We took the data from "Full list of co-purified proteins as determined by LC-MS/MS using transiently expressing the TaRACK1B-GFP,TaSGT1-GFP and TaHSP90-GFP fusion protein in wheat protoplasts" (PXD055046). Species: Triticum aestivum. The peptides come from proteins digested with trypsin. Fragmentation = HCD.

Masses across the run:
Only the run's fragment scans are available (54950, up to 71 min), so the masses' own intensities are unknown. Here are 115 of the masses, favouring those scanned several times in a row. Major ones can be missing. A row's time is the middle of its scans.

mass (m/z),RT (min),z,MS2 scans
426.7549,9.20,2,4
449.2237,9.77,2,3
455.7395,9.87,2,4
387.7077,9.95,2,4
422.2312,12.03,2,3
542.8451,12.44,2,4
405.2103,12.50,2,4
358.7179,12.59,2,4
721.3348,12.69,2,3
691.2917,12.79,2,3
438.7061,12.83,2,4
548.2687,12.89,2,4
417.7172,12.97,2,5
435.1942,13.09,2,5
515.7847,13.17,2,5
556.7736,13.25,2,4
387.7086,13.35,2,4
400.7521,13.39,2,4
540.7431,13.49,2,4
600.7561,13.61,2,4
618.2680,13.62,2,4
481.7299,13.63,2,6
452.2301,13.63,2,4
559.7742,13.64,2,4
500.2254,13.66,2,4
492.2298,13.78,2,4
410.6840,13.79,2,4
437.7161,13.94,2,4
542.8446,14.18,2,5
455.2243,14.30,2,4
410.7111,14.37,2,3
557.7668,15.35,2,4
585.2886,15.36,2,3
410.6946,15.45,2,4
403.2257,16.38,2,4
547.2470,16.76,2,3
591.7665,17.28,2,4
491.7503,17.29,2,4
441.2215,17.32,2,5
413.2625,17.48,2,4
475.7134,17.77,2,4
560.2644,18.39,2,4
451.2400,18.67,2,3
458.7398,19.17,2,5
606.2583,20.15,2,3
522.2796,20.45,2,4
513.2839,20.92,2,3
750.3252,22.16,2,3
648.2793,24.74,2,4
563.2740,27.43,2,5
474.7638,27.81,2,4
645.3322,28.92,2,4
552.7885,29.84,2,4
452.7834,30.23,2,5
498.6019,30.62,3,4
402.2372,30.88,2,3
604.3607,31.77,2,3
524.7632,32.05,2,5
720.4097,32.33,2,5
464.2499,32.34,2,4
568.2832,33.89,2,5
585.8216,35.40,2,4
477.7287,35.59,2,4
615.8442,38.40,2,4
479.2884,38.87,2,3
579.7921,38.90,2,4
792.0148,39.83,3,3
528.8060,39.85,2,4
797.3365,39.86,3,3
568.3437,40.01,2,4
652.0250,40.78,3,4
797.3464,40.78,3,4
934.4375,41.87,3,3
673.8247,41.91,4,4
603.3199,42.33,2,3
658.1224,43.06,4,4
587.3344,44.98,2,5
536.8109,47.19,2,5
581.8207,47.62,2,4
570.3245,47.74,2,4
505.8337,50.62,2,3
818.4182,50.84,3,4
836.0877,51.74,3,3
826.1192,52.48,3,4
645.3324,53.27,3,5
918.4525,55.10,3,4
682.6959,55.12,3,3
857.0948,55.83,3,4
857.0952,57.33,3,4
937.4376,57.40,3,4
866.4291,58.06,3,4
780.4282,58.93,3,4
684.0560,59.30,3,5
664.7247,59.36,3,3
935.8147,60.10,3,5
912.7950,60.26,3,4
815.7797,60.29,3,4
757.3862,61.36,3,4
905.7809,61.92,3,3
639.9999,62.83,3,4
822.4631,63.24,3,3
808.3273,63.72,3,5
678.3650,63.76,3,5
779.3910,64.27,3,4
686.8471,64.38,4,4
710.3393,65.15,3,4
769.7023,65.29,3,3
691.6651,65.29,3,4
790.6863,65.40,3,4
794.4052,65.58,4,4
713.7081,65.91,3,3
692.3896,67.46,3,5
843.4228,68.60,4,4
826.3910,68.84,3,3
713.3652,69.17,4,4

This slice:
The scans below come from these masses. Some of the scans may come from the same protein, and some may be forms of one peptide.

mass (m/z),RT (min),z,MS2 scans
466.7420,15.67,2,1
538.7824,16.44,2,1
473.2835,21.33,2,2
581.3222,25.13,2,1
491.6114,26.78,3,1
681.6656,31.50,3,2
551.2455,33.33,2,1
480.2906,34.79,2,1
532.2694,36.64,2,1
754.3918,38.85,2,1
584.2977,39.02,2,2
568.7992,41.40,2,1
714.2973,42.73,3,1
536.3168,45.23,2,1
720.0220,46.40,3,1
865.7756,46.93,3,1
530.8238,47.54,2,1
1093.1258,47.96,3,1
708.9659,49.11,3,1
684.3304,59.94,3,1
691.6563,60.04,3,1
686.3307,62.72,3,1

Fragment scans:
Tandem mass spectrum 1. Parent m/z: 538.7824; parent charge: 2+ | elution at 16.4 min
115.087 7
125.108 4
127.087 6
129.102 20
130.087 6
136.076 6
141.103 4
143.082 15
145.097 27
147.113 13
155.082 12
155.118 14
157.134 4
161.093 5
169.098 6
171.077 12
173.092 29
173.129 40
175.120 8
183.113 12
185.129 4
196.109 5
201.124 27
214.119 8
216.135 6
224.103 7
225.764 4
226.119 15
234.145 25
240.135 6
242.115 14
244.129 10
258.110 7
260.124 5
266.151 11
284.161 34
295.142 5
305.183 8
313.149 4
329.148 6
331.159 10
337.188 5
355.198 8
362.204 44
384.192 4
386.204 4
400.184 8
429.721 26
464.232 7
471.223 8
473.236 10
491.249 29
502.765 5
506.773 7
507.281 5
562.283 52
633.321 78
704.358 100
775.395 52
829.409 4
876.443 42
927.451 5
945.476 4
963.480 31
Fragment matches: int(AA-CO) 115.087; y1-H2O 129.102; y1-NH3 130.087; int(AA) 143.082; int(TA-CO) 145.097; y1 147.113; int(TA-H2O) 155.082; int(TA) 173.092; a2 173.129; b2-H2O 183.113; b2 201.124; int(AAA) 214.119; y2-H2O 216.135; int(TAA-H2O) 226.119; y2 234.145; int(STA-H2O) 242.115; int(TAA) 244.129; int(AEG) 258.110; int(STA) 260.124; b3-H2O 284.161; y3 305.183; int(AAEG) 329.148; int(STAA) 331.159; b4-H2O 355.198; y4 362.204; y10-H2O++ 429.721; y5-H2O 473.236; y5 491.249; y6 562.283; y7 633.321; y8 704.358; y9 775.395; y10 876.443; y11 963.480
ID: LSTAAAAEGASK (prob. 99%)

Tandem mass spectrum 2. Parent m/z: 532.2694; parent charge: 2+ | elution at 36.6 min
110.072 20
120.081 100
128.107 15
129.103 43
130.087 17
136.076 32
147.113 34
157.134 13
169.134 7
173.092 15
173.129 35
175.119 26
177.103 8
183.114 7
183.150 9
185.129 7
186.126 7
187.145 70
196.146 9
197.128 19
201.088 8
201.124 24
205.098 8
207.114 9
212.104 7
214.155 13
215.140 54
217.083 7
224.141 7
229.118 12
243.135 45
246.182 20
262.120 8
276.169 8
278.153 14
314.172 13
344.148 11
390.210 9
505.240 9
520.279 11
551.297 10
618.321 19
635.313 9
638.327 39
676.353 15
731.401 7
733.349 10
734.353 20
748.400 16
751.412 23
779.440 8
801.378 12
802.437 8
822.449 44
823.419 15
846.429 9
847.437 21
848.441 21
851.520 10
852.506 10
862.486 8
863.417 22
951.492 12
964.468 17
Fragment matches: y1-H2O 129.103; y1-NH3 130.087; y1 147.113; a2 173.129; b2-H2O 183.114; b2 201.124; y2 278.153; y4 520.279; y5 635.313; y6 748.400; y7 863.417; y8 964.468
ID: VTDLDLEMK (prob. 99%)
Likely interfering peptide: TLLDIDNTR/2 at m/z 530.78, with y1 175.119; b2 215.140; y2 276.169; y3 390.210; y4 505.240; y5 618.321; y6 733.349; y7 846.429

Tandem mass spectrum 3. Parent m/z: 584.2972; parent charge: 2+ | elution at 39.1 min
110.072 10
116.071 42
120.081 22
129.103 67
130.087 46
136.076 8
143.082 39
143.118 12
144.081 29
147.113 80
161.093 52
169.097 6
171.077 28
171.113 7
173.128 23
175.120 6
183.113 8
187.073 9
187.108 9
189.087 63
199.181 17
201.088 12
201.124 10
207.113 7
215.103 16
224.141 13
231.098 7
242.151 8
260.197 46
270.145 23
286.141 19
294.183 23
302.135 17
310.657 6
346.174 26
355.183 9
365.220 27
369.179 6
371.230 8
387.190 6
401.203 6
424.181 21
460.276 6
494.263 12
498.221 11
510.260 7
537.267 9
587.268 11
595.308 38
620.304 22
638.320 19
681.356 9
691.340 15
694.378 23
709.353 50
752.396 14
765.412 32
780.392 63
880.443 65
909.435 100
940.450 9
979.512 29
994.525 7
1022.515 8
Fragment matches: F immonium 120.081; y1-H2O 129.103; y1-NH3 130.087; y1 147.113; a2 161.093; b2-H2O 171.077; b2 189.087; b3-H2O 270.145; int(VDA) 286.141; y2 294.183; int(TEA) 302.135; y3 365.220; int(TVDA) 387.190; int(AVTE) 401.203; y4 494.263; y5 595.308; y6 694.378; y7 765.412; y8 880.443; y9 979.512
ID: STVDAVTEAFK (prob. 99%)

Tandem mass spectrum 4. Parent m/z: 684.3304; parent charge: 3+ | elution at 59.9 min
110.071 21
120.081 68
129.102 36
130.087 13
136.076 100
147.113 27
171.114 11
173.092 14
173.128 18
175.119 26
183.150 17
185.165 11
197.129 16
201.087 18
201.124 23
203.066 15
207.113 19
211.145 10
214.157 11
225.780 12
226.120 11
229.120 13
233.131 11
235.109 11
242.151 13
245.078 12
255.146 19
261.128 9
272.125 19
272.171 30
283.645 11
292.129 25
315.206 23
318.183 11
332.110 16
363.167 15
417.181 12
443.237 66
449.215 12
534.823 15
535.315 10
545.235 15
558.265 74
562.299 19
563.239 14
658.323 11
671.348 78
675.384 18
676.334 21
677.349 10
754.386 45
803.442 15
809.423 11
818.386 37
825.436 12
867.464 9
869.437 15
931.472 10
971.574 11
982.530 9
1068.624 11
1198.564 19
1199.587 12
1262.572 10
Fragment matches: Y immonium 136.076; a2 173.092; int(IS-CO) 173.128; y1 175.119; b2 201.087; int(IS) 201.124; int(SD) 203.066; int(AY-CO) 207.113; int(QI-CO) 214.157; int(LD) 229.120; int(LM[Oxidation]-CO) 233.131; int(AY) 235.109; int(QI) 242.151; int(DE) 245.078; y2-NH3 255.146; int(LM[Oxidation]) 261.128; b3 272.125; y2 272.171; int(YQ) 292.129; int(SDE) 332.110; int(AYQ) 363.167; b4-H2O 417.181; y4 443.237; b5-H2O 545.235; y5 558.265; b6-H2O 658.323; y6 671.348; b6 676.334; y7-CH4SO 754.386; y7 818.386; y8 931.472; y11 1262.572
ID: EAAYQIISDELM[Oxidation]LDGNPR (prob. 99%)

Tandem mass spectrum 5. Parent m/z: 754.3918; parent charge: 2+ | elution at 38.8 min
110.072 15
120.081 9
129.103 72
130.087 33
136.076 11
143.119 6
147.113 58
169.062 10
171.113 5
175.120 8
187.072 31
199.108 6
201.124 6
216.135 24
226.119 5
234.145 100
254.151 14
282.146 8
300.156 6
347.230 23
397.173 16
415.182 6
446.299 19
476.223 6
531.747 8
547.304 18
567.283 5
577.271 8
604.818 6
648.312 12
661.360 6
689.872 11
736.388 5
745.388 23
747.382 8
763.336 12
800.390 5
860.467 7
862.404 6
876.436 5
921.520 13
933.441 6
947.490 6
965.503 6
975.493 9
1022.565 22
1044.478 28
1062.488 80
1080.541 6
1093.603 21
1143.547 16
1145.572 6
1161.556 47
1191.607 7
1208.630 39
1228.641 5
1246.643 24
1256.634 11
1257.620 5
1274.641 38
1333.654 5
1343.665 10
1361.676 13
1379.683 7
Fragment matches: F immonium 120.081; y1-H2O 129.103; y1-NH3 130.087; int(GI-CO) 143.119; y1 147.113; b2-H2O 169.062; int(GI) 171.113; b2 187.072; int(LS) 201.124; y2-H2O 216.135; y2 234.145; b3-H2O 282.146; b3 300.156; y3 347.230; b4-H2O 397.173; b4 415.182; y4 446.299; int(GRFD) 476.223; b10++ 531.747; y10++ 547.304; y11++ 604.818; y12++ 661.360; y13++ 689.872; precursor-H2O++ 745.388; b8 800.390; y8 921.520; y9 1022.565; b10-H2O 1044.478; b10 1062.488; y10 1093.603; b11-H2O 1143.547; b11 1161.556; y11-NH3 1191.607; y11 1208.630; a12 1246.643; b12-H2O 1256.634; b12-NH3 1257.620; b12 1274.641; b13-H2O 1343.665; b13 1361.676
ID: EGIDATGRFDVLSK (prob. 99%)

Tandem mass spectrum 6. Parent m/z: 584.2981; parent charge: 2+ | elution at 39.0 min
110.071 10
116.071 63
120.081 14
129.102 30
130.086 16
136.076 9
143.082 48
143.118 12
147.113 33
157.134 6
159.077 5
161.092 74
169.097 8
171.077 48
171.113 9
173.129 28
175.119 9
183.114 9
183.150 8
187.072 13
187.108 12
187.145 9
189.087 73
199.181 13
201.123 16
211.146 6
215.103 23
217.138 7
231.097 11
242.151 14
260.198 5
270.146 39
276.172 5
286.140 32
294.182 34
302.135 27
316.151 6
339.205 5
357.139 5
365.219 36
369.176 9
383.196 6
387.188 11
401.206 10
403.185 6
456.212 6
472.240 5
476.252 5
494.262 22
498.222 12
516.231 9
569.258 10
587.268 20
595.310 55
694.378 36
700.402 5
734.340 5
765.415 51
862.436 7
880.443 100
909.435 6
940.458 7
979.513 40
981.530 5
Same precursor as scan 3 and at about the same time. Shared peaks include that scan's y2, y3, y4, y5, y6, y7, y8 and y9.
Fragment matches: F immonium 120.081; y1-H2O 129.102; y1-NH3 130.086; int(AV-CO) 143.118; y1 147.113; int(DA-CO) 159.077; a2 161.092; b2-H2O 171.077; int(AV) 171.113; int(TV-CO) 173.129; int(TV-H2O) 183.114; int(DA) 187.072; int(VD-CO) 187.108; b2 189.087; int(TV) 201.123; int(VD) 215.103; int(TE) 231.097; b3-H2O 270.146; y2-H2O 276.172; int(VDA) 286.140; y2 294.182; int(TEA) 302.135; int(TVD) 316.151; y3 365.219; int(TVDA) 387.188; int(AVTE) 401.206; b4 403.185; b5-H2O 456.212; y4-H2O 476.252; y4 494.262; y5 595.310; y6 694.378; y7 765.415; y8-H2O 862.436; y8 880.443; y9 979.513
ID: STVDAVTEAFK (prob. 99%)

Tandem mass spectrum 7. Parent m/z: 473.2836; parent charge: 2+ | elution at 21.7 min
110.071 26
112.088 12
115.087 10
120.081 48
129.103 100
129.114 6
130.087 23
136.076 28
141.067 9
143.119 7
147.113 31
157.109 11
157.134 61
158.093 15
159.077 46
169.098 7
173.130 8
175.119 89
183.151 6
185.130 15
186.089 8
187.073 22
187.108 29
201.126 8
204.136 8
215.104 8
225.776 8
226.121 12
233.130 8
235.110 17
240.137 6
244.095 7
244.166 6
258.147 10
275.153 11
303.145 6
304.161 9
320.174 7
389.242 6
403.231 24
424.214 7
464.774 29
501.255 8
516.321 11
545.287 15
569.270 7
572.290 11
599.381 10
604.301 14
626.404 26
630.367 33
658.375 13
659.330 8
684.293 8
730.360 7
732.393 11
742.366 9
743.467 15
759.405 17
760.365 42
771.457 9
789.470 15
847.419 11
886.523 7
Fragment matches: R-NH3 immonium 112.088; a1 129.114; Y immonium 136.076; y1-H2O 157.109; y1-NH3 158.093; y1 175.119; b2-NH3 303.145; b2 320.174; precursor-NH3++ 464.774; b4 545.287; y5 626.404; b5 658.375; a6 743.467; b6 771.457; y6 789.470
ID: RYPQLLR (prob. 85%) / another sequence or form (prob. 15%)

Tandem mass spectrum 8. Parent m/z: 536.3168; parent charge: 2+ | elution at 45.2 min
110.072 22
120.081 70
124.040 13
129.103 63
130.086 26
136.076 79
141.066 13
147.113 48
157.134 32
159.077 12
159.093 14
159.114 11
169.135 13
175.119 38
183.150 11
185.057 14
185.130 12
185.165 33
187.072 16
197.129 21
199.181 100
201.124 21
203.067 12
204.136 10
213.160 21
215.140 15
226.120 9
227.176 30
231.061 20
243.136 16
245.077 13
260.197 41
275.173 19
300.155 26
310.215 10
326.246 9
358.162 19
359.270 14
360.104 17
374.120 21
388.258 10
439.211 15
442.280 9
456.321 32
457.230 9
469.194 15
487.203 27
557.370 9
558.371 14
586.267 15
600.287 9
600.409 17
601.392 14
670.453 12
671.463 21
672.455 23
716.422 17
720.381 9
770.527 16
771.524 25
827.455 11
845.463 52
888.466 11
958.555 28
Fragment matches: y1-H2O 129.103; y1-NH3 130.086; y1 147.113; a2 199.181; b2 227.176; y2 260.197; int(LVL) 326.246; int(LED) 358.162; y3 359.270; int(EDE) 374.120; int(DELV) 457.230; int(LEDE) 487.203; b5 600.287; y5 601.392; y6 716.422; y7-H2O 827.455; y7 845.463; y8 958.555
ID: ILEDELVLK (prob. 99%)
Likely interfering peptide: ADIVITPVIK/2 at m/z 534.84, with b2 187.072; b3 300.155; y4 456.321; y5 557.370; y6 670.453

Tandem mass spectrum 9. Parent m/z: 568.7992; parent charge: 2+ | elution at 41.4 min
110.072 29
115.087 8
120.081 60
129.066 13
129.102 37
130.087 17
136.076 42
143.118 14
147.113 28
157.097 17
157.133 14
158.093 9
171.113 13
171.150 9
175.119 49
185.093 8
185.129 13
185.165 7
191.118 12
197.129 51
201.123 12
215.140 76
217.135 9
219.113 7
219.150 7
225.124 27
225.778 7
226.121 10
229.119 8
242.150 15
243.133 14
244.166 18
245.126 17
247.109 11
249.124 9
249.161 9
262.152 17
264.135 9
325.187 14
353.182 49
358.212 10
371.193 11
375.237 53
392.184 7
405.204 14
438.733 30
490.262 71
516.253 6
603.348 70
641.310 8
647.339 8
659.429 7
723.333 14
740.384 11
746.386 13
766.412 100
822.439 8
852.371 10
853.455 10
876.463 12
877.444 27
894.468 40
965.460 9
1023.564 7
Fragment matches: Y immonium 136.076; y1-NH3 158.093; y1 175.119; int(LS) 201.123; a2 215.140; b2-H2O 225.124; int(ID) 229.119; int(LQ) 242.150; b2 243.133; y2-NH3 245.126; y2 262.152; b3-H2O 353.182; y3-NH3 358.212; b3 371.193; y3 375.237; int(YID) 392.184; y7-H2O++ 438.733; y4 490.262; y5 603.348; b5 647.339; y6 766.412; y7-H2O 876.463; y7-NH3 877.444; y7 894.468
ID: ELQYIDLSR (prob. 99%)

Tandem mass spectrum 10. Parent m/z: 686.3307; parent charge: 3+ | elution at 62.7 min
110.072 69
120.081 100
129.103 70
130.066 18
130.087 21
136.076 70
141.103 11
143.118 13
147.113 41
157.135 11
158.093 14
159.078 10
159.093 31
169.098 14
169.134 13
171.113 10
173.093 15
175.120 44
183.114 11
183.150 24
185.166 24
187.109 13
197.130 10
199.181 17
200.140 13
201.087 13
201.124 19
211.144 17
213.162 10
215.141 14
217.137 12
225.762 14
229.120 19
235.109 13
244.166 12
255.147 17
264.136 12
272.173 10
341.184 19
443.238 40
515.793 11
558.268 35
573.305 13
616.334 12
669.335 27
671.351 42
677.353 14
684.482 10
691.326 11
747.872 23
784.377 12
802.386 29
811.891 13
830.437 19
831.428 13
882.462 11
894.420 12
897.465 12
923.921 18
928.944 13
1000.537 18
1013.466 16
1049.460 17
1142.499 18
Compared with scan 4, the neutral mass is about 6.00 Da heavier. Shared peaks include scan 4's b2, y1, y2, y4, y5 and y6.
Fragment matches: Y immonium 136.076; y1-NH3 158.093; a2 173.093; y1 175.120; b2 201.087; y2-NH3 255.147; y2 272.173; y4 443.238; y5 558.268; y6 671.351; y12++ 691.326; y13++ 747.872; y7-H2O 784.377; y7 802.386; y14++ 811.891; y8-H2O 897.465; y16++ 928.944; b9 1013.466; b10 1142.499
ID: EAAYQIISDELMLDGNPR and a sodium ion in place of a proton (+21.982 Da), position not fixed by the fragments (prob. 90%)

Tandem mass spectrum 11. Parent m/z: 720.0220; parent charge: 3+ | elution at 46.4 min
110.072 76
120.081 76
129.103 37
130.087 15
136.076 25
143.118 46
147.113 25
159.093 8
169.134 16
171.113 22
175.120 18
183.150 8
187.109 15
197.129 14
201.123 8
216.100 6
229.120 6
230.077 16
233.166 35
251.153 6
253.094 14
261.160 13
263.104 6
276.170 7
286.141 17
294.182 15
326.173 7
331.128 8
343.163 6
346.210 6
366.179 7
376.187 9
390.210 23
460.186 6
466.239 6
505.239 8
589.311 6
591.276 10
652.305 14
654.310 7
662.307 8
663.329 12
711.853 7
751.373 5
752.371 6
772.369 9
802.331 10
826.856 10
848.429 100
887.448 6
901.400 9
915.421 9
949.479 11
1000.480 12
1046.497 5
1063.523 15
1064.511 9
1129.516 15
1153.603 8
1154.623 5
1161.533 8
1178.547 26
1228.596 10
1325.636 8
Fragment matches: H immonium 110.072; F immonium 120.081; y1-H2O 129.103; y1-NH3 130.087; Y immonium 136.076; y1 147.113; y3++ 197.129; b2 253.094; y2-H2O 276.170; int(AVD) 286.141; y2 294.182; b3 366.179; b10++ 591.276; b12++ 662.307; b7 802.331; b15++ 826.856; b8 915.421
ID: HDIYASDLHEAAVDDIVFK (prob. 99%)

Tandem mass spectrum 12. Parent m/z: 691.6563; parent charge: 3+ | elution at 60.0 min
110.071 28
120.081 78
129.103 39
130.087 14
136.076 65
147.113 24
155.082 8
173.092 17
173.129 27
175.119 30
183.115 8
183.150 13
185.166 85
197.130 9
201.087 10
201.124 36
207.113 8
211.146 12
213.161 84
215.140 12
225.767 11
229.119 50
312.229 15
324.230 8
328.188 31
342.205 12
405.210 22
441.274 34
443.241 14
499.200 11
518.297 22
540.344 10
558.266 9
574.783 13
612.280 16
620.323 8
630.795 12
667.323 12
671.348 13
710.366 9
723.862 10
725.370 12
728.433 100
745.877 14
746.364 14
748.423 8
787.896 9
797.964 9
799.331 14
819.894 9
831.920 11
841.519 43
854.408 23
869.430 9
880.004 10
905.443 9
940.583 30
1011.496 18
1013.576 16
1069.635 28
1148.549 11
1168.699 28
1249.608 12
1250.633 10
Fragment matches: Y immonium 136.076; a2 173.092; y1 175.119; b2 201.087; y4 443.241; y5 558.266; y6 671.348; y14-CH4SO++ 787.896; y14++ 819.894
ID: EAAYQIISDELM[Oxidation]LDGNPR + a sodium ion in place of a proton (+21.982 Da) (site open) (prob. 40%) / another sequence or form (prob. 60%)

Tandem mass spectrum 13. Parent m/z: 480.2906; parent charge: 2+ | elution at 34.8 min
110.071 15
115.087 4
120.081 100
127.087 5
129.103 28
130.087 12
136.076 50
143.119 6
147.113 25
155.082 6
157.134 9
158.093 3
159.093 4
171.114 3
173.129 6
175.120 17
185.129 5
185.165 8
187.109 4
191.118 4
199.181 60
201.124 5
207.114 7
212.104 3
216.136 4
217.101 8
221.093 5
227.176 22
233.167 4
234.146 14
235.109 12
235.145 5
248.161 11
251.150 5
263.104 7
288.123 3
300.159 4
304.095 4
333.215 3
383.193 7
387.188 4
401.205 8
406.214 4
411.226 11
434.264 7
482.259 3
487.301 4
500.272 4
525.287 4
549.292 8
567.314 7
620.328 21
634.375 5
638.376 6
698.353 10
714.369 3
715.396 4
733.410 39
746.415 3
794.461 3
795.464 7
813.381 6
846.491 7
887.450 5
Fragment matches: y1-H2O 129.103; y1-NH3 130.087; y1 147.113; a2 199.181; y2-H2O 216.136; b2 227.176; y2 234.146; int(LAD) 300.159; y3 333.215; int(ADTV) 387.188; int(LADT) 401.205; y4 434.264; y5 549.292; y6 620.328; y7-H2O 715.396; y7 733.410; b8-H2O 795.464; y8 846.491
ID: LLLADTVSK (prob. 99%)
Likely interfering peptide: FDMGVYTK/2 at m/z 480.73, with y2 248.161; b2 263.104; y3 411.226; y5 567.314; y6 698.353; y7 813.381

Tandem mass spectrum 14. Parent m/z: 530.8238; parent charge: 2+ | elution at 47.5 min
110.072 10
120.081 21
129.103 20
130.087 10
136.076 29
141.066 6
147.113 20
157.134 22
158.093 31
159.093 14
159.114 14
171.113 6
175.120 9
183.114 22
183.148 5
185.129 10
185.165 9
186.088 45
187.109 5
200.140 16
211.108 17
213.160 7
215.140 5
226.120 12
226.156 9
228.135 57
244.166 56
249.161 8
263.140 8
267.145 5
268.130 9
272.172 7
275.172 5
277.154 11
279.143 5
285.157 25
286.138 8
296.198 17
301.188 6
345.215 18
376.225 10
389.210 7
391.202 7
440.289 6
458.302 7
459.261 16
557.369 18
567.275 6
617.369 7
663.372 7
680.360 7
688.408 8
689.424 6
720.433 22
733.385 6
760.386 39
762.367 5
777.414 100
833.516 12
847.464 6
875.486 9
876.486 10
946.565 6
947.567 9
Fragment matches: y1-H2O 129.103; y1-NH3 130.087; Y immonium 136.076; y1 147.113; a2 200.140; b2-NH3 211.108; y2-H2O 226.156; b2 228.135; y2 244.166; y3 345.215; int(LYV) 376.225; int(NLY) 391.202; y4-H2O 440.289; y4 458.302; y5 557.369; y6 720.433; y7 833.516; y8 947.567
ID: LNLYVLTPK (prob. 99%)

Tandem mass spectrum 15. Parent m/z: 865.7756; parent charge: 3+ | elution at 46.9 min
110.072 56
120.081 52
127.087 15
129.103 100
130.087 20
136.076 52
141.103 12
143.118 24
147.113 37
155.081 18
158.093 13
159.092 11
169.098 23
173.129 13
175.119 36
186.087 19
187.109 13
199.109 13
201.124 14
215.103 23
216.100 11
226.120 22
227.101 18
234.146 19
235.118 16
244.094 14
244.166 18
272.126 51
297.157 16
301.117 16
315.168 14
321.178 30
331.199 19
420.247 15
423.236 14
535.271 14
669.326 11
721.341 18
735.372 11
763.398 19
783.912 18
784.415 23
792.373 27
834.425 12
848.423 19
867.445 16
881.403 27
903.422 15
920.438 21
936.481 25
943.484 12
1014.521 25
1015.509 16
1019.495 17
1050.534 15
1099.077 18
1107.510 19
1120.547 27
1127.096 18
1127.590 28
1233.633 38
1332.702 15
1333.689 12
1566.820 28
Fragment matches: H immonium 110.072; F immonium 120.081; int(GP-CO) 127.087; y1-H2O 129.103; y1-NH3 130.087; int(PA-CO) 141.103; y1 147.113; int(GP) 155.081; int(PA) 169.098; int(TV-CO) 173.129; int(GAG) 186.087; a2 187.109; int(TP) 199.109; int(TV) 201.124; b2 215.103; int(AGP) 226.120; y2 234.146; int(PH) 235.118; int(DGA) 244.094; b3 272.126; int(AGPA) 297.157; int(DGAG) 301.117; y3 321.178; y4 420.247; y5 535.271; y7 721.341; y14++ 735.372; y15++ 783.912; y15++ 13C 784.415; y8 792.373; y16++ 834.425; y9-NH3 903.422; y9 920.438; y18++ 936.481; y20++ 1014.521; y10 1019.495; y11 1120.547; y23++ 1127.096; y23++ 13C 1127.590; y12 1233.633; y13 1332.702; y15 1566.820
ID: VDGAGPAGVGFTPHVLTVQAGEDVSSK (prob. 99%)

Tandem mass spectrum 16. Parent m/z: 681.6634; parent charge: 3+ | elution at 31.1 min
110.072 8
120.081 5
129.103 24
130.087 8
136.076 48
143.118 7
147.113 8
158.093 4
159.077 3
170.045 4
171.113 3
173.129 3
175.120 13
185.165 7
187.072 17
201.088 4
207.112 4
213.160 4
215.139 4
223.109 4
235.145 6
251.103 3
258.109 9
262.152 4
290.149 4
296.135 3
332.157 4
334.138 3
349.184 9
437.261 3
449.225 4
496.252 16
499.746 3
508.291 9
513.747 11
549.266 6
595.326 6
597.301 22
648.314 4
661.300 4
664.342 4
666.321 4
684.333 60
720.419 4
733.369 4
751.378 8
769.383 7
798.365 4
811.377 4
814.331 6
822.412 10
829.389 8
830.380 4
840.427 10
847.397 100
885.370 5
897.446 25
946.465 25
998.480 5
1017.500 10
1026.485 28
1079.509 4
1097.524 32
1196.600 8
Fragment matches: H immonium 110.072; F immonium 120.081; Y immonium 136.076; int(AV-CO) 143.118; y1-NH3 158.093; int(AS) 159.077; int(AV) 171.113; y1 175.120; a2 185.165; int(GE) 187.072; int(EA) 201.088; b2 213.160; int(YS-CO) 223.109; int(YS) 251.103; int(AGE) 258.109; y2 262.152; y5-H2O++ 290.149; int(SHA) 296.135; y3-NH3 332.157; y3 349.184; b10++ 449.225; y4 496.252; b5 508.291; b11++ 513.747; b12++ 549.266; b6 595.326; y5 597.301; b7-H2O 664.342; y6-H2O 666.321; y6 684.333; b8-H2O 751.378; b8 769.383; b9-H2O 822.412; y7-H2O 829.389; b9 840.427; y7 847.397; b10 897.446; y8 946.465; y9 1017.500; b11 1026.485; b12-H2O 1079.509; b12 1097.524; b13 1196.600
ID: VISHASSSAGEAVYSTFSSR (prob. 99%)

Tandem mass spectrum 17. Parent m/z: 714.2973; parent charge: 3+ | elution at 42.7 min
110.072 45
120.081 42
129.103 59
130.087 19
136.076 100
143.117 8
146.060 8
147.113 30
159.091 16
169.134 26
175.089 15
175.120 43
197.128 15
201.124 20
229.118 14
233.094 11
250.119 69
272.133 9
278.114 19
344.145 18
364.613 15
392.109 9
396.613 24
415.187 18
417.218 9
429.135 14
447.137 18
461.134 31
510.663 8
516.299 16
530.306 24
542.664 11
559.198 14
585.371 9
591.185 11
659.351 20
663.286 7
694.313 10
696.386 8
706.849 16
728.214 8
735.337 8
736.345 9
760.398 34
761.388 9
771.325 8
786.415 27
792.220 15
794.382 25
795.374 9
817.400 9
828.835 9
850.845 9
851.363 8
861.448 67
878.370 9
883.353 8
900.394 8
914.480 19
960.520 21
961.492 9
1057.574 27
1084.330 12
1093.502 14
Fragment matches: Y immonium 136.076; y1 175.120; a2 250.119; y2-NH3 272.133; b2 278.114; y3 417.218; y4 530.306; y5 659.351; y6 760.398; b6 792.220; y7 861.448; y8 960.520; y9 1057.574; b8 1084.330
ID: NYVDM[Oxidation]DEYPVTTELQNR with a calcium ion in place of two protons (+37.947 Da); the site is not settled (prob. 90%)

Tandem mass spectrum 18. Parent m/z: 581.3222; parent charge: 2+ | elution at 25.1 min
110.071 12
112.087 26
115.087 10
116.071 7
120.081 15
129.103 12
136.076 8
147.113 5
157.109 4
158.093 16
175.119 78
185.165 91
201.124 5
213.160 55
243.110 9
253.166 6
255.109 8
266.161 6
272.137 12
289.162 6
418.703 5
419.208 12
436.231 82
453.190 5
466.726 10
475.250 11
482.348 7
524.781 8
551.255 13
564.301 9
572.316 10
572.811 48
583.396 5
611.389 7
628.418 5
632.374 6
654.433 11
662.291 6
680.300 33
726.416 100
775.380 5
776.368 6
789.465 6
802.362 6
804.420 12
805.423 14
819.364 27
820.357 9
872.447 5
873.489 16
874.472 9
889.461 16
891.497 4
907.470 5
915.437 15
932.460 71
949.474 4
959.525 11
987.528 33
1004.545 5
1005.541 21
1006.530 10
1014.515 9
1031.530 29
Fragment matches: R-NH3 immonium 112.087; F immonium 120.081; y1-H2O 157.109; y1-NH3 158.093; y1 175.119; a2 185.165; b2 213.160; y2-NH3 272.137; y2 289.162; y6++ 418.703; y3-NH3 419.208; y3 436.231; y7++ 475.250; b4 482.348; y8++ 524.781; y4 551.255; precursor-H2O++ 572.316; precursor-NH3++ 572.811; a5 583.396; b5 611.389; y5-H2O 662.291; y5 680.300; b6 726.416; b7 873.489; y7-NH3 932.460; b8 987.528; y8-NH3 1031.530
ID: IVIREDFNR (prob. 99%)

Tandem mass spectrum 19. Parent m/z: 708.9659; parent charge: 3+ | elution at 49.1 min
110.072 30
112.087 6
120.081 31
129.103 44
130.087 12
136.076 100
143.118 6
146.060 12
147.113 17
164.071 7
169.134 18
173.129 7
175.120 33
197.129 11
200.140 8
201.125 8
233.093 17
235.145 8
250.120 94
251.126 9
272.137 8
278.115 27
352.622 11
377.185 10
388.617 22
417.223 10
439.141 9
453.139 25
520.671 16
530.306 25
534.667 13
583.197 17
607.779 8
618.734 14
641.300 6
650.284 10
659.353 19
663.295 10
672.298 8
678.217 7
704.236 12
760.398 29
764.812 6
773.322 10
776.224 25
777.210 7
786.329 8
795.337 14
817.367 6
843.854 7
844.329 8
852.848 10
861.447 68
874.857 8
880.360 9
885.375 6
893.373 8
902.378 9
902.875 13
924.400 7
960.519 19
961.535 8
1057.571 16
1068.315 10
Relative to scan 17, this peptide measures about 15.99 Da lighter. Shared peaks include scan 17's y1, y3, y4, y5, y6, y7, y8 and y9. Shifted by that mass: that scan's b6 to 776.224.
Fragment matches: R-NH3 immonium 112.087; Y immonium 136.076; int(PV-CO) 169.134; int(VT-CO) 173.129; y1 175.120; int(PV) 197.129; int(VT) 201.125; a2 250.120; y2-NH3 272.137; b2 278.115; b3 377.185; y3 417.223; y4 530.306; y5 659.353; y6 760.398; b6 776.224; y7 861.447; y14++ 874.857; y15++ 924.400; y8 960.519; y9 1057.571
ID: NYVDMDEYPVTTELQNR and a calcium ion in place of two protons (+37.947 Da), position not fixed by the fragments (prob. 90%)

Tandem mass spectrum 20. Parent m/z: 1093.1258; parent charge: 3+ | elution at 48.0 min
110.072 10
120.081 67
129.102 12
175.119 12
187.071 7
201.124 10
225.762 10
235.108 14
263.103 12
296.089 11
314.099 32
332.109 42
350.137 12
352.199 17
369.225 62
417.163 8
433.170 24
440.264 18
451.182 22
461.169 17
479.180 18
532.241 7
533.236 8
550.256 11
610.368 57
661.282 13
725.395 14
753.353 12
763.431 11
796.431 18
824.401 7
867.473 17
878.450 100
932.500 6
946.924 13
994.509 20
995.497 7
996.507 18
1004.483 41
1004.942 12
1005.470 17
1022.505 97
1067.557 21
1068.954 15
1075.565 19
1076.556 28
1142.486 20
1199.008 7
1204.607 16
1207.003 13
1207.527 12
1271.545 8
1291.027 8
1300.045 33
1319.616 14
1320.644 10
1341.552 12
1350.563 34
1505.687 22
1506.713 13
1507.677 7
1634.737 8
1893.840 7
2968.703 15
Fragment matches: H immonium 110.072; F immonium 120.081; y1 175.119; int(GE) 187.071; int(VT) 201.124; int(DF-CO) 235.108; int(DF) 263.103; b3-H2O 314.099; b3 332.109; int(SDF) 350.137; y3-NH3 352.199; y3 369.225; int(TGEE) 417.163; y4 440.264; a4 451.182; b4-H2O 461.169; b4 479.180; y6 610.368; b6-H2O 661.282; y7 725.395; y15++ 753.353; y8 796.431; y9 867.473; y18++ 946.924; y10 996.507; y11 1067.557; y20++ 1068.954; y21++ 1142.486; y12 1204.607; y22++ 1207.003; y23++ 1271.545; y24-H2O++ 1291.027; y24++ 1300.045; y13 1319.616; y25-H2O++ 1341.552; y25++ 1350.563; y15 1505.687; y16 1634.737
ID: ESDFVTGEEFEDEEEGEDHAEAADGLAPPR (prob. 99%)

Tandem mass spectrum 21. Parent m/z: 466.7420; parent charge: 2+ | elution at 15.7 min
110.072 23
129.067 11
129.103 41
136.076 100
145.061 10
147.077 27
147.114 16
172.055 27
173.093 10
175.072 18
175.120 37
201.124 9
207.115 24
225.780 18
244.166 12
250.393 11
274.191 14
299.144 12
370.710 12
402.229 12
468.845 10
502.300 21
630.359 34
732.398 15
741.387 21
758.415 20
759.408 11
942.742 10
Fragment matches: a2 147.077; b2 175.072; y1 175.120; y2 274.191; y6-H2O++ 370.710; y4 502.300; y5 630.359; y6-NH3 741.387; y6 758.415
ID: SSQQDLVR (prob. 90%)

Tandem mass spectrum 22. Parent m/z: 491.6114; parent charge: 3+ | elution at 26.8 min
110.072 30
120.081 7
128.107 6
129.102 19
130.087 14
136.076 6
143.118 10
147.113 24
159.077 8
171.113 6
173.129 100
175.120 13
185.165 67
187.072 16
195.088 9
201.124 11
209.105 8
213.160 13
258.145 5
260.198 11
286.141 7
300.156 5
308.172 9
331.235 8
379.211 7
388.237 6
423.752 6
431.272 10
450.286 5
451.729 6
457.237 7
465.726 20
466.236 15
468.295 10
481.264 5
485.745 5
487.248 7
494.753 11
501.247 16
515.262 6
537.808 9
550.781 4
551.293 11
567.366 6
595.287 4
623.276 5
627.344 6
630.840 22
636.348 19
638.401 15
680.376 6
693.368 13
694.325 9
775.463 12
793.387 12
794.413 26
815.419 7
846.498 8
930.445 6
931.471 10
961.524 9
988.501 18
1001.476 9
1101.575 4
Fragment matches: H immonium 110.072; y1-H2O 129.102; y1-NH3 130.087; y1 147.113; a2 185.165; b2 213.160; y2 260.198; int(VGE) 286.141; int(GEL) 300.156; int(HAV) 308.172; y3 331.235; int(AHAV) 379.211; y7++ 388.237; y8++ 423.752; y4-H2O 450.286; y4 468.295; y9++ 481.264; y10++ 537.808; y5 567.366; y12++ 630.840; y6 638.401; y13++ 680.376; y7 775.463; y8 846.498; y9 961.524
ID: IVGELDAHAVHAIK (prob. 99%)
Likely interfering peptide: SIGLIGHTFDQKR/3 at m/z 491.27, with y1 175.120; b2 201.124; b3 258.145; y3 431.272; y5 693.368; y6 794.413; y8 988.501

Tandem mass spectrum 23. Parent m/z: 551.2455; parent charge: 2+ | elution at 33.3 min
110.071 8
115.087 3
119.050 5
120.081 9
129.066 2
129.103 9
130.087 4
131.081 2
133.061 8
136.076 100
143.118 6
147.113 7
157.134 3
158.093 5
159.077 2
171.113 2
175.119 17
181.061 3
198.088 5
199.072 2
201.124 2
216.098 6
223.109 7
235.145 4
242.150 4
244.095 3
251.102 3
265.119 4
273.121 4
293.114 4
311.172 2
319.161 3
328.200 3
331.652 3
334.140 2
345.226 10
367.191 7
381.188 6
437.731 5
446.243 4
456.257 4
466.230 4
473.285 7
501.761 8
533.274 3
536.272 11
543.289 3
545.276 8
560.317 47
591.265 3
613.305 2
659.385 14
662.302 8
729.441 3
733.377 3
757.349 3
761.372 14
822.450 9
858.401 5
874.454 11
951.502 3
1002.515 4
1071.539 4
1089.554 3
Fragment matches: F immonium 120.081; y1-H2O 129.103; y1-NH3 130.087; y1 147.113; a2 216.098; b2 244.095; y3 319.161; y4 466.230; y5 613.305; y7 757.349; y8 858.401
ID: DQTGSFFGDK (prob. 90%)

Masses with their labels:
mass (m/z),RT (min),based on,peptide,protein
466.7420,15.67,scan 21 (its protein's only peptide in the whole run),SSQQDLVR,Mo25-like protein (A0A3B6C1I5) (rests on one peptide)
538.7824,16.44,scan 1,LSTAAAAEGASK,Glutamate decarboxylase (A0A9R1F1I9)
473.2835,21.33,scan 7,RYPQLLR,Cohesin subunit SA-3 (A0A9R1G9V9)
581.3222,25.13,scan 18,IVIREDFNR,Glutamate decarboxylase (A0A9R1F1I9)
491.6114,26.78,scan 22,IVGELDAHAVHAIK,Glutamate decarboxylase (A0A9R1F1I9)
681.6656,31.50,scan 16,VISHASSSAGEAVYSTFSSR,Glutamate decarboxylase (A0A9R1F1I9)
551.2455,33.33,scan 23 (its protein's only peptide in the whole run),DQTGSFFGDK,Group 3 late embryogenesis abundant protein (E9NVM6) (rests on one peptide)
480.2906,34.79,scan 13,LLLADTVSK,Cohesin subunit SA-3 (A0A9R1G9V9)
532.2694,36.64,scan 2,VTDLDLEMK,MBD domain-containing protein (A0A3B6KPK4)
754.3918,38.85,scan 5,EGIDATGRFDVLSK,Glutamate decarboxylase (A0A9R1F1I9)
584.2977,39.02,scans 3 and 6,STVDAVTEAFK,Glutamate decarboxylase (A0A9R1F1I9)
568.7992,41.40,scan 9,ELQYIDLSR,Leucine-rich repeat-containing N-terminal plant-type domain-containing protein (W5D769)
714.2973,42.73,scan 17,NYVDM[Oxidation]DEYPVTTELQNR with a calcium ion in place of two protons (+37.947 Da); the site is not settled,Glutamate decarboxylase (A0A9R1F1I9)
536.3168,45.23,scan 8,ILEDELVLK,Cohesin subunit SA-3 (A0A9R1G9V9)
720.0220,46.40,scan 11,HDIYASDLHEAAVDDIVFK,Cohesin subunit SA-3 (A0A9R1G9V9)
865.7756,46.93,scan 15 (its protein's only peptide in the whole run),VDGAGPAGVGFTPHVLTVQAGEDVSSK,AT-hook motif nuclear-localized protein (A0A3B6TIA8) (rests on one peptide)
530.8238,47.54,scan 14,LNLYVLTPK,atpE
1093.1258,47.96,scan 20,ESDFVTGEEFEDEEEGEDHAEAADGLAPPR,Cohesin subunit SA-3 (A0A9R1G9V9)
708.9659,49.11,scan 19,"NYVDMDEYPVTTELQNR, carrying a calcium ion in place of two protons (+37.947 Da) at an undetermined site",Glutamate decarboxylase (A0A9R1F1I9)
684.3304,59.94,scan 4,EAAYQIISDELM[Oxidation]LDGNPR,Glutamate decarboxylase (A0A9R1F1I9)
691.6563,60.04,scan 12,EAAYQIISDELM[Oxidation]LDGNPR with a sodium ion in place of a proton (+21.982 Da) (unlocalised) (only a guess),"Glutamate decarboxylase (A0A9R1F1I9), if the peptide is right"
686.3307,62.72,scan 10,"EAAYQIISDELMLDGNPR plus a sodium ion in place of a proton (+21.982 Da), site not determined",Glutamate decarboxylase (A0A9R1F1I9)

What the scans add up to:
- Scans 1, 3, 4, 5, 6, 10, 16, 17, 18, 19 and 22: 8 peptides of Glutamate decarboxylase (CFC21_033470, A0A9R1F1I9). These scans cover residues 2-21, 40-57, 83-99, 319-332, 382-390 and 403-439 of its 450 residues. Scan 12 may belong here too.
- Scans 7, 8, 11, 13 and 20: 5 peptides of Cohesin subunit SA-3 (CFC21_052385, A0A9R1G9V9). These scans cover residues 21-50, 115-133, 547-553, 634-642 and 840-848 of its 1123 residues.